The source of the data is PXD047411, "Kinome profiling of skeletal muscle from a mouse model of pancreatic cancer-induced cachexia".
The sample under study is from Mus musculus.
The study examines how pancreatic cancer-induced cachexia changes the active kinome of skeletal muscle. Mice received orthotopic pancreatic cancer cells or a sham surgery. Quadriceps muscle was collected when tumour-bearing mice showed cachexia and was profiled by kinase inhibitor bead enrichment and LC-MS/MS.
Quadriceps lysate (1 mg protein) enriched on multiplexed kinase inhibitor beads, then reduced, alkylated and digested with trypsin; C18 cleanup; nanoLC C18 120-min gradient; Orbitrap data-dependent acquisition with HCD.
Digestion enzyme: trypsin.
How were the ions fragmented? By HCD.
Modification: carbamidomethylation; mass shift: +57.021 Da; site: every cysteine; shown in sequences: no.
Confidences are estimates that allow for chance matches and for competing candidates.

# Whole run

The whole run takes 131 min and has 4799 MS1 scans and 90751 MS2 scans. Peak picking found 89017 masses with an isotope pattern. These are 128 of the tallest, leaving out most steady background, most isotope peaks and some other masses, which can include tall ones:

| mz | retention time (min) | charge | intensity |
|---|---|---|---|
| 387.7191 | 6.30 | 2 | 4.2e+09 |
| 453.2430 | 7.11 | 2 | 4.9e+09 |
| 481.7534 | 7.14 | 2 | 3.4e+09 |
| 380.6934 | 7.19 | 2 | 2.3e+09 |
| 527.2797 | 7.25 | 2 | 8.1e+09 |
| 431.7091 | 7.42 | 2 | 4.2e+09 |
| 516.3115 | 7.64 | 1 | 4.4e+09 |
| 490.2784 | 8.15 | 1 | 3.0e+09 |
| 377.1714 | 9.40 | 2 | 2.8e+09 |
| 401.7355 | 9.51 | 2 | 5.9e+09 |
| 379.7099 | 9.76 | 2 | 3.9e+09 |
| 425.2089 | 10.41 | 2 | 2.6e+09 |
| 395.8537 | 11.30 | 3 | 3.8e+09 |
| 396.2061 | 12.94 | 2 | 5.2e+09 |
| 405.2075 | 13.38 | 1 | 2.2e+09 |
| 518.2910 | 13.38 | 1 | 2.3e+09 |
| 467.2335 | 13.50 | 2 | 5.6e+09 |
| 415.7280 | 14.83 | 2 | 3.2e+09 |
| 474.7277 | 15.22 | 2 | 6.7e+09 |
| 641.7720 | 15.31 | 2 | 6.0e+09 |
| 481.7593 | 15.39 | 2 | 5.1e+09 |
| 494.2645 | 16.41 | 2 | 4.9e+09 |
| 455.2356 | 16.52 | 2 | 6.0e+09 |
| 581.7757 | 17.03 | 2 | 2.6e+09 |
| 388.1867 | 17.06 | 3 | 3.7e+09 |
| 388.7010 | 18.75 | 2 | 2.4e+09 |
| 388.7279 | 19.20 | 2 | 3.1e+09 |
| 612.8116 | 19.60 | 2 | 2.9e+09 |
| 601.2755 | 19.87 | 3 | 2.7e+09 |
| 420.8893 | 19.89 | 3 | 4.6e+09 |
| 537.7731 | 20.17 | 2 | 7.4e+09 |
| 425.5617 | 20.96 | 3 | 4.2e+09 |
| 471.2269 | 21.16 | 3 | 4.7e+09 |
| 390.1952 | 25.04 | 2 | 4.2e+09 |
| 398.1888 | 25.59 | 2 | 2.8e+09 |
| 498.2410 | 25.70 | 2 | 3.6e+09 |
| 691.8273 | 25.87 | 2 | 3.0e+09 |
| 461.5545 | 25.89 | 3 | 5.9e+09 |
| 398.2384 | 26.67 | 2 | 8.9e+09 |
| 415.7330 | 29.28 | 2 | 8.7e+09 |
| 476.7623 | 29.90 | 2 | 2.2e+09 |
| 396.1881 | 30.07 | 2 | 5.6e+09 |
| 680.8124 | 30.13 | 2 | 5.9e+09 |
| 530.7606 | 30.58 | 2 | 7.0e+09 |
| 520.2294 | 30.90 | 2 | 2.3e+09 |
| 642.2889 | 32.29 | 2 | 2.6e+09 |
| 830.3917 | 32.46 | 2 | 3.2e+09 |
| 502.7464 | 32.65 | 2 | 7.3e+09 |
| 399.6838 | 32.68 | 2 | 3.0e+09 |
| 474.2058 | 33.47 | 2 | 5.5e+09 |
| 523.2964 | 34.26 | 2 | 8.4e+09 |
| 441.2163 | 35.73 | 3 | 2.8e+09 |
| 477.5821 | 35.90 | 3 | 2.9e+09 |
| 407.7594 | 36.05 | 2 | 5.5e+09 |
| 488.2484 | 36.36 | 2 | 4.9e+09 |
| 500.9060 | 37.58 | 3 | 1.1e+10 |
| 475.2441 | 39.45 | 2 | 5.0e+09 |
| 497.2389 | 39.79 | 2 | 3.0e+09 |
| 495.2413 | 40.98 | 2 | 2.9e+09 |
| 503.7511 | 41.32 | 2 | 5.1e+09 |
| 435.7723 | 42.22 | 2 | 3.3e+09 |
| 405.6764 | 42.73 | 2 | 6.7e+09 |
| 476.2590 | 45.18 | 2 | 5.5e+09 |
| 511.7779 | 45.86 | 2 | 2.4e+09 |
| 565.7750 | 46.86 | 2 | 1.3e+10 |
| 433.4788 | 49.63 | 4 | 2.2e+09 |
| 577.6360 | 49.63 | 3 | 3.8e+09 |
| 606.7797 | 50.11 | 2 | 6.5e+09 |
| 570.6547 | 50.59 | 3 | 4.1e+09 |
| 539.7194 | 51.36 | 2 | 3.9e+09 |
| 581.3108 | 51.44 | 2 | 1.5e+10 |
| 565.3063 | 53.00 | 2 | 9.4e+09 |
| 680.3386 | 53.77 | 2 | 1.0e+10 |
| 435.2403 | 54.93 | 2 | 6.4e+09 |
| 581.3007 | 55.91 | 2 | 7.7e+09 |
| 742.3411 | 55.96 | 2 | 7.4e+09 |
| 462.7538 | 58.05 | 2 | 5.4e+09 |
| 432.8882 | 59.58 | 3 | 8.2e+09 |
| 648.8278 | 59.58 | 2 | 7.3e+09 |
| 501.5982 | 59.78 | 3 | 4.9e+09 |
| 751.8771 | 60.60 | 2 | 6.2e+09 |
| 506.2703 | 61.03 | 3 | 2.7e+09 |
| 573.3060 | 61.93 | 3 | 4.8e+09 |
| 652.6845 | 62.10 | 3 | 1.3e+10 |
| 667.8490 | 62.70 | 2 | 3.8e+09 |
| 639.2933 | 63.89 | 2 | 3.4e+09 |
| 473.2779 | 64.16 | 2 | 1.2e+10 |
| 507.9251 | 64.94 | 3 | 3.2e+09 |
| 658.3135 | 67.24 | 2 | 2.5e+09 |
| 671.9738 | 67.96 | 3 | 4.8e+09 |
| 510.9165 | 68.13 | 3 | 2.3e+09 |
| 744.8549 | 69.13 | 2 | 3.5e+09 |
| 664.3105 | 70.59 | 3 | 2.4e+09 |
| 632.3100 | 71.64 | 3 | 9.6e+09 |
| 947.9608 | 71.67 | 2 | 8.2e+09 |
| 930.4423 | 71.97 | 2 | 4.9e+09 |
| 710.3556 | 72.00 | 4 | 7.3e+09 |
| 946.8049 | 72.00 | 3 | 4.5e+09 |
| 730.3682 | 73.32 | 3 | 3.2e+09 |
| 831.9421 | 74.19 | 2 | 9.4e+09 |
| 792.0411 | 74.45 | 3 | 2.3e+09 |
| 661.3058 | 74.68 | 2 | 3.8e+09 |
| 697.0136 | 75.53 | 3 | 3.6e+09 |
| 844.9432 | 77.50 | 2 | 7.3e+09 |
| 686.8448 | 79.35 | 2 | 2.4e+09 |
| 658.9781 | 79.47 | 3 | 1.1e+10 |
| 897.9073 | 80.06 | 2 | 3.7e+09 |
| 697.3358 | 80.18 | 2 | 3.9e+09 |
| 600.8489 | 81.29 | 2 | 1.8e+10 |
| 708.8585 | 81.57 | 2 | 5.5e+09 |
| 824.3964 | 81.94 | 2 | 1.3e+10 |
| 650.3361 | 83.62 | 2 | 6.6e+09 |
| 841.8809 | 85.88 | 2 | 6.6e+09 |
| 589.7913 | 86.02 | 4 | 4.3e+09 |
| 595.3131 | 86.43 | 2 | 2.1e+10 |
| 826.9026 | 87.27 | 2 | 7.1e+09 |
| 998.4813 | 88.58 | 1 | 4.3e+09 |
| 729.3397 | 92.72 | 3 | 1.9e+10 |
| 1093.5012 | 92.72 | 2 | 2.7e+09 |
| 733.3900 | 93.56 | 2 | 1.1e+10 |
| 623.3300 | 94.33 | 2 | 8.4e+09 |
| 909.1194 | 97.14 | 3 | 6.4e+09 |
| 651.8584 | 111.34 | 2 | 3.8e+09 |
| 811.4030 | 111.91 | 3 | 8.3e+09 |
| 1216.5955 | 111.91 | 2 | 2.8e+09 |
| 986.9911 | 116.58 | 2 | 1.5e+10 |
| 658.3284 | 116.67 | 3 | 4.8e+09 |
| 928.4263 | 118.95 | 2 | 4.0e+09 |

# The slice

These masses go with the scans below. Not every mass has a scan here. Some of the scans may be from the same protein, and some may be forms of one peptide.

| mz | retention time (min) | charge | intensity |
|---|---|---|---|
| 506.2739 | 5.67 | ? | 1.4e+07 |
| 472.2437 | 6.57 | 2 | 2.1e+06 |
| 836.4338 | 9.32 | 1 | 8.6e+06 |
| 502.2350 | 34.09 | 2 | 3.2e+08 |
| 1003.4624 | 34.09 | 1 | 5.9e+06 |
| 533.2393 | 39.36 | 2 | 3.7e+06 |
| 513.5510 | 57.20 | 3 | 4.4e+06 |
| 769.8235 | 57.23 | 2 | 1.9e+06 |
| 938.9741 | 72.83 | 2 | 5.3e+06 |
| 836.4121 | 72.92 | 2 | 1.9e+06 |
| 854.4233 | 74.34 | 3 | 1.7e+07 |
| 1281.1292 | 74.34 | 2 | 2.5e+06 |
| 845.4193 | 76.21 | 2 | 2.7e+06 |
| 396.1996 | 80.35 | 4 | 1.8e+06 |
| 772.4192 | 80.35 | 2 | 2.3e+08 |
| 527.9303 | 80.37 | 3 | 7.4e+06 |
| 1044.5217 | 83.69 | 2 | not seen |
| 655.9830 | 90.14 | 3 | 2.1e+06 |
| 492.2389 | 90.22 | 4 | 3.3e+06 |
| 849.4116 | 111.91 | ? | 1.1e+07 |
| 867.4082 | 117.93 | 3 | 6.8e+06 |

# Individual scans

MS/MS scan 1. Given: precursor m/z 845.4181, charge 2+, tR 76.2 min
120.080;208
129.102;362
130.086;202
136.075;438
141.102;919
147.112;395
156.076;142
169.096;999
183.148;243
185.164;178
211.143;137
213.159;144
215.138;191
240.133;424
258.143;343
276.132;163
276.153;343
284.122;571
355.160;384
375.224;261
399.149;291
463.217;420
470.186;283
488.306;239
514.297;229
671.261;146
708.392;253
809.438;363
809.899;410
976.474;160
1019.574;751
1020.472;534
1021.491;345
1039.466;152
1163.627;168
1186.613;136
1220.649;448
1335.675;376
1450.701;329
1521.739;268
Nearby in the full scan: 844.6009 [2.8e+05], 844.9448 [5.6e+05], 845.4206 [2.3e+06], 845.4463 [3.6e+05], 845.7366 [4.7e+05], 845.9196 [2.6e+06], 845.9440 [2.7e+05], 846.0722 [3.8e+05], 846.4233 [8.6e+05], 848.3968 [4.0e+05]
Proposed sequence: APADDGGSPITGYLVEK 0.99
Fragment ions:
129.102 → y1-H2O
130.086 → y1-NH3
136.075 → Y immonium
141.102 → a2
147.112 → y1
169.096 → b2
183.148 → int PI-CO
185.164 → int LV-CO
211.143 → int PI
213.159 → int LV
215.138 → int IT
240.133 → b3
258.143 → y2-H2O
276.153 → y2
284.122 → int PAD
355.160 → b4
375.224 → y3
399.149 → int PADD
470.186 → b5
488.306 → y4
671.261 → b8
708.392 → y6
809.438 → y7
809.899 → y16(2+)
1019.574 → y9
1039.466 → b12
1163.627 → y11
1220.649 → y12
1335.675 → y13
1450.701 → y14
1521.739 → y15

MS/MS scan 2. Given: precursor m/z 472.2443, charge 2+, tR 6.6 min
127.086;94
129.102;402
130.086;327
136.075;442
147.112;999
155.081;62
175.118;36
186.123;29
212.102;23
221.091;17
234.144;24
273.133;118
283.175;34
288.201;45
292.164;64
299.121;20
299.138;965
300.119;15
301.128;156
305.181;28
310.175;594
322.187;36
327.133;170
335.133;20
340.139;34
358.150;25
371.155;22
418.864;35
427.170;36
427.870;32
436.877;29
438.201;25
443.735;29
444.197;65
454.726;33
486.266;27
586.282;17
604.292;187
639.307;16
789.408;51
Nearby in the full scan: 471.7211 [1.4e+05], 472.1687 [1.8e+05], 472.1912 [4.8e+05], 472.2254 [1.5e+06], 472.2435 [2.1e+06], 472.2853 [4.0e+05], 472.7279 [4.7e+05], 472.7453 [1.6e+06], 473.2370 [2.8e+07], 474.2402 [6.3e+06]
Proposed sequence: GPGKPSDASK 0.99
Fragment ions:
127.086 → a2
129.102 → y1-H2O
130.086 → y1-NH3
147.112 → y1
155.081 → b2
212.102 → b3
234.144 → y2
283.175 → int PGK
300.119 → int PSD
305.181 → y3
322.187 → b4-H2O
371.155 → int PSDA
443.735 → y9(2+)
586.282 → y6-H2O
604.292 → y6
639.307 → b7
789.408 → y8

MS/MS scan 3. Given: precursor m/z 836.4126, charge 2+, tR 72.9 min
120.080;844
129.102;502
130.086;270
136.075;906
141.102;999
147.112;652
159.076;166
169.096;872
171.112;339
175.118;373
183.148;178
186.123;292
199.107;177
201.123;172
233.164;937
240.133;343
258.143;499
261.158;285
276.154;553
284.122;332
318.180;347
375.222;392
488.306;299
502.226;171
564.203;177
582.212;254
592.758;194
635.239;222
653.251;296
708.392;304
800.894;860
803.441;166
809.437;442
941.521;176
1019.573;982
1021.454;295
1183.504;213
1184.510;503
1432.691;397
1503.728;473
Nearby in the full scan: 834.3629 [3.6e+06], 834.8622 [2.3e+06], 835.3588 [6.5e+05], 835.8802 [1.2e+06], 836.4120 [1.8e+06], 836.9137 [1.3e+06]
Proposed sequence: APADD(-18.01)GGSPITGYLVEK 0.35; alternatively APAD(-18.01)DGGSPITGYLVEK 0.35; alternatively APADDGGS(-18.01)PITGYLVEK 0.10
Localization is not certain.
Fragment ions (best match):
129.102 → y1-H2O
130.086 → y1-NH3
136.075 → Y immonium
141.102 → a2
147.112 → y1
159.076 → int TG
169.096 → b2
240.133 → b3
258.143 → y2-H2O
276.154 → y2
284.122 → int PAD
375.222 → y3
488.306 → y4
635.239 → b8-H2O
653.251 → b8
708.392 → y6
800.894 → y16(2+)
809.437 → y7
1019.573 → y9
1021.454 → b12
1184.510 → b13
1432.691 → y14
1503.728 → y15

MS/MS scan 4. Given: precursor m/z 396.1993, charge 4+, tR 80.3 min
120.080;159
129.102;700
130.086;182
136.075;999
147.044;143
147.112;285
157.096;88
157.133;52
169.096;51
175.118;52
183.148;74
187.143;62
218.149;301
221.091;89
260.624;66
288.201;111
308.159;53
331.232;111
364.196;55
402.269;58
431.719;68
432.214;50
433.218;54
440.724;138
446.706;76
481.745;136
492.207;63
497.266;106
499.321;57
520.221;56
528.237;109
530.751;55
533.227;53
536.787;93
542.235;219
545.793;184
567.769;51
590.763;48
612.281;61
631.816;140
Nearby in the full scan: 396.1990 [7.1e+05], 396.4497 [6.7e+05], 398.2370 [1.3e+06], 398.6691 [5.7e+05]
Proposed sequence: YGVGDPILTEPAIAK plus a calcium ion in place of two protons (+37.947 Da), site not determined 0.90
Fragment ions:
129.102 → y1-H2O
130.086 → y1-NH3
136.075 → Y immonium
147.112 → y1
157.096 → int GV
169.096 → int PA
218.149 → y2
221.091 → b2
331.232 → y3
402.269 → y4
431.719 → y8-H2O(2+)
432.214 → y8-NH3(2+)
440.724 → y8(2+)
492.207 → b5
497.266 → y9(2+)
499.321 → y5
536.787 → y10-H2O(2+)
545.793 → y10(2+)
631.816 → y12(2+)

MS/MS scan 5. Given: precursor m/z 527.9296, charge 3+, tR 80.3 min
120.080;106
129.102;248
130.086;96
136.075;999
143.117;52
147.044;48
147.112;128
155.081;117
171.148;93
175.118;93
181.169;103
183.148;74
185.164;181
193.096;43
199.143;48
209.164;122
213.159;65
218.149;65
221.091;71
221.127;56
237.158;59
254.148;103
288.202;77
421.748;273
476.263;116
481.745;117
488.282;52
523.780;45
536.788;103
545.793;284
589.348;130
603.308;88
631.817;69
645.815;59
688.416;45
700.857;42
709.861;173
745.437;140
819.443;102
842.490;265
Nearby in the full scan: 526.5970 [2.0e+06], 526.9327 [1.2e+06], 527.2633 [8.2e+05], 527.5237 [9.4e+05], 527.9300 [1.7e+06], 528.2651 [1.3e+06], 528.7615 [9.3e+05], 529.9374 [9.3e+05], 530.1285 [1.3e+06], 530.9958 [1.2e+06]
Same neutral mass as scan 4, in a different charge state and at about the same time. A modification may sit on another residue here, which would move the fragments between the two sites. The peaks in common include scan 4's b2, y1, y2 and y12(2+).
Proposed sequence: YGVGDPILTEPAIAK + a calcium ion in place of two protons (+37.947 Da) (site open) 0.90
Fragment ions:
129.102 → y1-H2O
130.086 → y1-NH3
136.075 → Y immonium
147.112 → y1
193.096 → a2
218.149 → y2
221.091 → b2
421.748 → y8(2+)
603.308 → y11(2+)
631.817 → y12(2+)
700.857 → y14-H2O(2+)
709.861 → y14(2+)
842.490 → y8

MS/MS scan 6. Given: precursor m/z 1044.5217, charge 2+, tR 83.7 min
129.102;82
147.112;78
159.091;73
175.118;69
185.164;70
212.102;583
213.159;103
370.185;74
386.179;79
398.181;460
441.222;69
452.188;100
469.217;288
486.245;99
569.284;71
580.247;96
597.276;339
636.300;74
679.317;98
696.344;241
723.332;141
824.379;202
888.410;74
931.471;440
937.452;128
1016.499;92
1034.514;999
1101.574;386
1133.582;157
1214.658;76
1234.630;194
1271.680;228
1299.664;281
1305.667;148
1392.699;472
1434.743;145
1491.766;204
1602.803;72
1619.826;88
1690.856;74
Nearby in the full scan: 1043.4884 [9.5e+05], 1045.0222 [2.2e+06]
Proposed sequence: PNWAQVSATVPITSCTVEK 0.95
Fragment ions:
129.102 → y1-H2O
147.112 → y1
159.091 → W immonium
212.102 → b2
370.185 → a3
386.179 → int WAQ
398.181 → b3
441.222 → a4
452.188 → b4-NH3
469.217 → b4
569.284 → a5
580.247 → b5-NH3
597.276 → b5
636.300 → y5
679.317 → b6-NH3
696.344 → b6
723.332 → y6
824.379 → y7
1016.499 → y9-H2O
1034.514 → y9
1133.582 → y10
1234.630 → y11
1305.667 → y12
1392.699 → y13
1434.743 → b14-H2O
1491.766 → y14
1602.803 → y15-NH3
1619.826 → y15
1690.856 → y16

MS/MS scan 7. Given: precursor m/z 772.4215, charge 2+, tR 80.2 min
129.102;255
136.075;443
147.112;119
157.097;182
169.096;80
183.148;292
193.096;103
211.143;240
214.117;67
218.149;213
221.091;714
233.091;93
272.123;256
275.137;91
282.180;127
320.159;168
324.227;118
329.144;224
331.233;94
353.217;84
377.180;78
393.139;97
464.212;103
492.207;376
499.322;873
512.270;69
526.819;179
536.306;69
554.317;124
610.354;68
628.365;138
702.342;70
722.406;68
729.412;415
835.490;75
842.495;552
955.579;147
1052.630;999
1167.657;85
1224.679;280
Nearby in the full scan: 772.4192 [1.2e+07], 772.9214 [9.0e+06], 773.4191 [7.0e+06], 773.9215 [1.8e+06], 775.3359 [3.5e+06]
Compared with scan 5, the neutral mass is about 37.94 Da lighter. The peaks in common include that scan's b2, y1, y2 and y8.
Proposed sequence: YGVGDPILTEPAIAK 0.99
Fragment ions:
129.102 → y1-H2O
136.075 → Y immonium
147.112 → y1
157.097 → int GV
169.096 → int PA
183.148 → int PI-CO
193.096 → a2
211.143 → int PI
214.117 → int GVG
218.149 → y2
221.091 → b2
272.123 → int VGD
282.180 → int PAI
320.159 → b3
324.227 → int PIL
329.144 → int GVGD
331.233 → y3
353.217 → int PAIA
377.180 → b4
464.212 → a5
492.207 → b5
499.322 → y5
526.819 → y10(2+)
554.317 → int PILTE
610.354 → y6-H2O
628.365 → y6
702.342 → b7
729.412 → y7
842.495 → y8
955.579 → y9
1052.630 → y10
1167.657 → y11
1224.679 → y12

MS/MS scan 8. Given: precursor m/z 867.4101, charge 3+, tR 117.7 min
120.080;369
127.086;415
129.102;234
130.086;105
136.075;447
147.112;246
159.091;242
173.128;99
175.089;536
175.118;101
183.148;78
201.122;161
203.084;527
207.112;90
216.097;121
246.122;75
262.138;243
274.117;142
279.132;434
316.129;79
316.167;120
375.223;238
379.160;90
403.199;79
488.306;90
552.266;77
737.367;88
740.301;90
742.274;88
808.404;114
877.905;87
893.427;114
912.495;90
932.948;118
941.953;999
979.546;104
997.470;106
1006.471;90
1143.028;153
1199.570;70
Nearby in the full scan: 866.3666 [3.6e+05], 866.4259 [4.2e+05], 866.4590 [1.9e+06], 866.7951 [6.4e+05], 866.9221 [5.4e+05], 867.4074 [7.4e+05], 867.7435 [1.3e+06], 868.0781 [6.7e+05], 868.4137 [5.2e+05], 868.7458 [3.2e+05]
Proposed sequence: AMLSWEPPLEDGGSEITNYIIDK + a sodium ion in place of a proton (+21.982 Da) (site open) 0.90
Fragment ions:
129.102 → y1-H2O
130.086 → y1-NH3
136.075 → Y immonium
147.112 → y1
159.091 → W immonium
173.128 → int LS-CO
175.089 → a2
201.122 → int LS
203.084 → b2
216.097 → int TN
246.122 → int SW-CO
262.138 → y2
274.117 → int SW
316.129 → int WE
316.167 → b3
375.223 → y3
379.160 → int TNY
403.199 → b4
488.306 → y4
893.427 → y16(2+)
932.948 → y17-H2O(2+)
941.953 → y17(2+)
979.546 → y8
997.470 → y18-H2O(2+)
1006.471 → y18(2+)
1143.028 → y20(2+)
1199.570 → y21(2+)

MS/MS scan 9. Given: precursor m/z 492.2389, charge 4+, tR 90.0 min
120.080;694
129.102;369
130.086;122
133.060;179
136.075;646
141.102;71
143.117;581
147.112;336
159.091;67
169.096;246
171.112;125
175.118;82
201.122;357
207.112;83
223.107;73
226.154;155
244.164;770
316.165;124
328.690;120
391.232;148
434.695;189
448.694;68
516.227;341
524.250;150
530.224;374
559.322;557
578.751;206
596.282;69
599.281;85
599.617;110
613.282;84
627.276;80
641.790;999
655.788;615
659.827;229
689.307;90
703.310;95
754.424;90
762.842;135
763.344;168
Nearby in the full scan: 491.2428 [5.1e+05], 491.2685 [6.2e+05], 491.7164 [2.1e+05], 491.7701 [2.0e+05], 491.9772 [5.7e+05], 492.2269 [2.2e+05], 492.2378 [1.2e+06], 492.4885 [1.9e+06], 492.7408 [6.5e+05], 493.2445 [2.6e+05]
Proposed sequence: AVYAQDPLYPPGPPAFPK and a calcium ion in place of two protons (+37.947 Da), position not fixed by the fragments 0.40
Fragment ions:
120.080 → F immonium
129.102 → y1-H2O
130.086 → y1-NH3
136.075 → Y immonium
141.102 → int PA-CO
143.117 → a2
147.112 → y1
169.096 → int PA
171.112 → b2
226.154 → y2-H2O
244.164 → y2
316.165 → b3-H2O
328.690 → y6(2+)
391.232 → y3
559.322 → y5

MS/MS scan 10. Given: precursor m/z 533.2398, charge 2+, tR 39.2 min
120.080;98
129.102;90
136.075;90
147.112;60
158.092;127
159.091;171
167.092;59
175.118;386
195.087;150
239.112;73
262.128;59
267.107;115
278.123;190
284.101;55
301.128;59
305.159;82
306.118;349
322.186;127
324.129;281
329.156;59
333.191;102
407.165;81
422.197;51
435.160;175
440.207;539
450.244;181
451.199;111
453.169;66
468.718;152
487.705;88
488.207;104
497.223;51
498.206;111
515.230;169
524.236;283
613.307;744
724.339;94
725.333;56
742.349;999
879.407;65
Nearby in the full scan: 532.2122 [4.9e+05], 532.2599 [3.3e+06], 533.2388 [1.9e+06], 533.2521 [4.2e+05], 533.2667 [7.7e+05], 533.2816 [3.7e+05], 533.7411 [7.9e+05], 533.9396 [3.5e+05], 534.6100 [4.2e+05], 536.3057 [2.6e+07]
Proposed sequence: EGHEYQFR 0.99
Fragment ions:
120.080 → F immonium
136.075 → Y immonium
158.092 → y1-NH3
167.092 → int GH-CO
175.118 → y1
195.087 → int GH
239.112 → int HE-CO
267.107 → int HE
305.159 → y2-NH3
306.118 → b3-H2O
322.186 → y2
324.129 → b3
435.160 → b4-H2O
440.207 → y6(2+)
450.244 → y3
453.169 → b4
468.718 → y7(2+)
524.236 → prec-H2O(2+)
613.307 → y4
724.339 → y5-H2O
742.349 → y5
879.407 → y6

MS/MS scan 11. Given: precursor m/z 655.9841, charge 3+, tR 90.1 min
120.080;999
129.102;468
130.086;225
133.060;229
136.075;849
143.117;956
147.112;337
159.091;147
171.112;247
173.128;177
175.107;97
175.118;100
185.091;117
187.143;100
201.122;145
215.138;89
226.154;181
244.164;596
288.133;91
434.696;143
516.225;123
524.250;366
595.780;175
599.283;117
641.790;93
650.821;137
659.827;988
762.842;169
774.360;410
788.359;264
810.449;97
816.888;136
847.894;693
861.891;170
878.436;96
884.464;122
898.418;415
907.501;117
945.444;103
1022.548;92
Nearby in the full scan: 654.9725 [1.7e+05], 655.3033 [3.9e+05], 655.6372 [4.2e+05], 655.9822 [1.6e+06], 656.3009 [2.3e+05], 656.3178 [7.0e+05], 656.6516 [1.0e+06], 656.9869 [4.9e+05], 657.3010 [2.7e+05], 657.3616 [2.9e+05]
Proposed sequence: AVYAQDPLYPPGPPAFPK with a calcium ion in place of two protons (+37.947 Da) (unlocalised) 0.40
Fragment ions:
120.080 → F immonium
129.102 → y1-H2O
130.086 → y1-NH3
136.075 → Y immonium
143.117 → a2
147.112 → y1
171.112 → b2
226.154 → y2-H2O
244.164 → y2
599.283 → y16(3+)
810.449 → y8
816.888 → y15(2+)
898.418 → y16(2+)
907.501 → y9

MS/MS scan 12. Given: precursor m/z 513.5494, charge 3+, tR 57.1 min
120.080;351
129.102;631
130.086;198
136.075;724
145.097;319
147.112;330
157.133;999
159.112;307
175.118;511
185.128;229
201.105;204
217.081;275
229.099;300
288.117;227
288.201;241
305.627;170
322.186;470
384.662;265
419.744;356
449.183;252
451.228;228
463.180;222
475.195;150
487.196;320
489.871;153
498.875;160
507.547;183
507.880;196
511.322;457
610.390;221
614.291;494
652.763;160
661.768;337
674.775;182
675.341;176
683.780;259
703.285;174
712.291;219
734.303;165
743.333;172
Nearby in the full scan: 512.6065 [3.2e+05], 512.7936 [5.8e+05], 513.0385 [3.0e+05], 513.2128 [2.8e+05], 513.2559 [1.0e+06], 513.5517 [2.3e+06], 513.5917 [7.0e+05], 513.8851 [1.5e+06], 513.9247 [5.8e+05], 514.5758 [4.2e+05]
Proposed sequence: ATGLQEGTEYEFR with a calcium ion in place of two protons (+37.947 Da) (unlocalised) 0.90
Fragment ions:
120.080 → F immonium
136.075 → Y immonium
145.097 → a2
175.118 → y1
288.117 → int GTE
322.186 → y2
451.228 → y3
489.871 → y12(3+)
507.547 → prec-H2O(3+)
507.880 → prec-NH3(3+)
614.291 → y4
674.775 → y11-H2O(2+)
683.780 → y11(2+)
734.303 → y12(2+)
743.333 → y5

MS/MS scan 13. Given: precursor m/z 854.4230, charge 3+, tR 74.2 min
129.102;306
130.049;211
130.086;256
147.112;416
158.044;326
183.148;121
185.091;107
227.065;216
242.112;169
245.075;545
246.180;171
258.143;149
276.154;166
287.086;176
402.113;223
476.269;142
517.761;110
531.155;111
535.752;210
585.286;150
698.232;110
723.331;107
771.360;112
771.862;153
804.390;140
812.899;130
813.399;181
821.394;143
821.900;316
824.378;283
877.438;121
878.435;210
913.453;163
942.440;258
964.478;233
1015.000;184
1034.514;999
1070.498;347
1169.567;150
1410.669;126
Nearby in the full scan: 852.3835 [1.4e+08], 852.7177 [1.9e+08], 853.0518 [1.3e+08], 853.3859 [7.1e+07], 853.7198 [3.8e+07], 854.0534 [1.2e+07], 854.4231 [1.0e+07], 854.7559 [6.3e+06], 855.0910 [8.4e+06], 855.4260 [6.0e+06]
Relative to scan 6, the neutral mass is about 473.22 Da heavier. Recurring here: that scan's y1, y6, y7 and y9. Shifted by that mass: that scan's b4 to 942.440 (b8 here), b5 to 1070.498 (b9 here), b6 to 1169.567 (b10 here).
Proposed sequence: ETSRPNWAQVSATVPITSCTVEK 0.90
Fragment ions:
129.102 → y1-H2O
130.086 → y1-NH3
147.112 → y1
258.143 → y2-H2O
276.154 → y2
476.269 → y4
517.761 → y9(2+)
535.752 → b9(2+)
585.286 → b10(2+)
723.331 → y6
804.390 → b15-NH3(2+)
812.899 → b15(2+)
813.399 → b15(2+) isotope
824.378 → y7
942.440 → b8
1034.514 → y9
1070.498 → b9
1169.567 → b10
1410.669 → b13-H2O

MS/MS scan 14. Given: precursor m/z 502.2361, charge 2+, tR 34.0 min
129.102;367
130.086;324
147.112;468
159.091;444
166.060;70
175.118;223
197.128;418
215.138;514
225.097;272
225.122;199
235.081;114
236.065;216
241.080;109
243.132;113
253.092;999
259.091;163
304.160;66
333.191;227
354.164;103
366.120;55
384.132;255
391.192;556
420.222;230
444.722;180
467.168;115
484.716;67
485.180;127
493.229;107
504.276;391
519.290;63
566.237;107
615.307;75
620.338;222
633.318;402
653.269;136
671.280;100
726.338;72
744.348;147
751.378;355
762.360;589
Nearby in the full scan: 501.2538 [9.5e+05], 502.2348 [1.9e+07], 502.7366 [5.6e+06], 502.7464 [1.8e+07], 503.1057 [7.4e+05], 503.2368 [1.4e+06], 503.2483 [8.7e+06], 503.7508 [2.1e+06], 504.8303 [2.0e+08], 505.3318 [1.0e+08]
Proposed sequence: DHMTVSWK 0.99
Fragment ions:
129.102 → y1-H2O
130.086 → y1-NH3
147.112 → y1
159.091 → W immonium
225.097 → a2
235.081 → b2-H2O
253.092 → b2
333.191 → y2
366.120 → b3-H2O
384.132 → b3
420.222 → y3
444.722 → y7(2+)
467.168 → b4-H2O
485.180 → b4
493.229 → prec-H2O(2+)
519.290 → y4
566.237 → b5-H2O
620.338 → y5
653.269 → b6-H2O
671.280 → b6
751.378 → y6

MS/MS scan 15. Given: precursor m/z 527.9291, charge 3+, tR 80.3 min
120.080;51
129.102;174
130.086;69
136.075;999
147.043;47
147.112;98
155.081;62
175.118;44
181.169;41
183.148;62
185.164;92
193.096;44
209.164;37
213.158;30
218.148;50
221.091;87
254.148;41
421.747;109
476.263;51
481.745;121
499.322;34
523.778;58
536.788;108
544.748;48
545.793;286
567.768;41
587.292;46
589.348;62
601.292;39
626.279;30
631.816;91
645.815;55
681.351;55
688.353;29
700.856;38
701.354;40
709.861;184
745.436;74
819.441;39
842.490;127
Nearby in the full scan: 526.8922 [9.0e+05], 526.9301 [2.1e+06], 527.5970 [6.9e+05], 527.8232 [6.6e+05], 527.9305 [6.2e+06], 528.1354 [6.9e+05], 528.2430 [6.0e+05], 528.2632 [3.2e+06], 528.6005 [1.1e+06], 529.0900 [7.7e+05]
Same neutral mass and time as scan 4, whose b2, y2, y5, y10(2+) and y12(2+) are here too. So it is probably the same peptide, though this scan can't settle it alone.
Proposed sequence: no reliable match

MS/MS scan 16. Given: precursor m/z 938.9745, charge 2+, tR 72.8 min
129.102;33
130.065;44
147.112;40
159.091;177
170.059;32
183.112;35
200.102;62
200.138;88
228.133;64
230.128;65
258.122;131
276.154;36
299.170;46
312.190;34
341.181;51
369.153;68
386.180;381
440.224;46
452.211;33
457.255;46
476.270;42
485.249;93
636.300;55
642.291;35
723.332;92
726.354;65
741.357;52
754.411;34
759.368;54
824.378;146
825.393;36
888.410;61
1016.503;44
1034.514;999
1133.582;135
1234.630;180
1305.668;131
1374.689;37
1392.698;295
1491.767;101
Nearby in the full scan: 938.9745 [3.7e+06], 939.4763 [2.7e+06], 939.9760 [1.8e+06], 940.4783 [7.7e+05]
Against scan 6, this peptide measures about 211.09 Da lighter. The peaks in common include scan 6's y6, y7, y9, y10, y11, y12, y13 and y14. Moved by the same mass: scan 6's b4 to 258.122 (b2 here), b5 to 386.180 (b3 here), b6 to 485.249 (b4 here).
Proposed sequence: WAQVSATVPITSCTVEK 0.99
Fragment ions:
129.102 → y1-H2O
147.112 → y1
159.091 → W immonium
200.102 → int AQ
200.138 → int QV-CO
228.133 → int QV
230.128 → a2
258.122 → b2
276.154 → y2
299.170 → int AQV
312.190 → int PIT
369.153 → b3-NH3
386.180 → b3
457.255 → a4
476.270 → y4
485.249 → b4
636.300 → y5
723.332 → y6
726.354 → b7-H2O
824.378 → y7
1016.503 → y9-H2O
1034.514 → y9
1133.582 → y10
1234.630 → y11
1305.668 → y12
1374.689 → y13-H2O
1392.698 → y13
1491.767 → y14

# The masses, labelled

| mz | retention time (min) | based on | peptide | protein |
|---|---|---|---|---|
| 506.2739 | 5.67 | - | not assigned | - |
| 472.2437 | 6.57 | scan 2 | GPGKPSDASK | Ttn |
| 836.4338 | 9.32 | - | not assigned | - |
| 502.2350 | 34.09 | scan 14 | DHMTVSWK | Ttn |
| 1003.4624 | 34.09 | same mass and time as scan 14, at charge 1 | DHMTVSWK | Ttn |
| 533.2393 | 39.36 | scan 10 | EGHEYQFR | Ttn |
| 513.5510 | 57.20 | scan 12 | ATGLQEGTEYEFR with a calcium ion in place of two protons (+37.947 Da) (unlocalised) | Ttn |
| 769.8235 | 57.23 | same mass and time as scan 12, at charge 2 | ATGLQEGTEYEFR plus a calcium ion in place of two protons (+37.947 Da), site not determined | Ttn |
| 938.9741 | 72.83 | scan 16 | WAQVSATVPITSCTVEK | Ttn |
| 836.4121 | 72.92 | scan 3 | APADD(-18.01)GGSPITGYLVEK (site uncertain) | Ttn |
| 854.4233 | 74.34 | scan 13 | ETSRPNWAQVSATVPITSCTVEK | Ttn |
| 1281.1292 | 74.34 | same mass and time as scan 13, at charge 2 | ETSRPNWAQVSATVPITSCTVEK | Ttn |
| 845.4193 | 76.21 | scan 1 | APADDGGSPITGYLVEK | Ttn |
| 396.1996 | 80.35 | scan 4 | YGVGDPILTEPAIAK with a calcium ion in place of two protons (+37.947 Da); the site is not settled | Ttn |
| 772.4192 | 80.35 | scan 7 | YGVGDPILTEPAIAK | Ttn |
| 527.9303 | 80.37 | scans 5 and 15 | YGVGDPILTEPAIAK, carrying a calcium ion in place of two protons (+37.947 Da) at an undetermined site | Ttn |
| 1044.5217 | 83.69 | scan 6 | PNWAQVSATVPITSCTVEK | Ttn |
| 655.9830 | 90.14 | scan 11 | AVYAQDPLYPPGPPAFPK with a calcium ion in place of two protons (+37.947 Da); the site is not settled (only a guess) | Ttn, if the peptide is right |
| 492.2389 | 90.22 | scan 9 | AVYAQDPLYPPGPPAFPK plus a calcium ion in place of two protons (+37.947 Da), site not determined (only a guess) | Ttn, if the peptide is right |
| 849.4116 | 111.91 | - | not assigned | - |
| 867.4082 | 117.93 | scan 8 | AMLSWEPPLEDGGSEITNYIIDK and a sodium ion in place of a proton (+21.982 Da), position not fixed by the fragments | Ttn |

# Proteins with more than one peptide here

- Scans 1, 2, 3, 4, 5, 6, 7, 8, 10, 12, 13, 14 and 16: 10 peptides of Titin (Ttn, A2ASS6). These scans cover residues 21194-21216, 21218-21240, 21243-21250, 21257-21271, 21291-21315, 21338-21350 and 21358-21367 of its 35213 residues. Scans 9 and 11 may belong here too.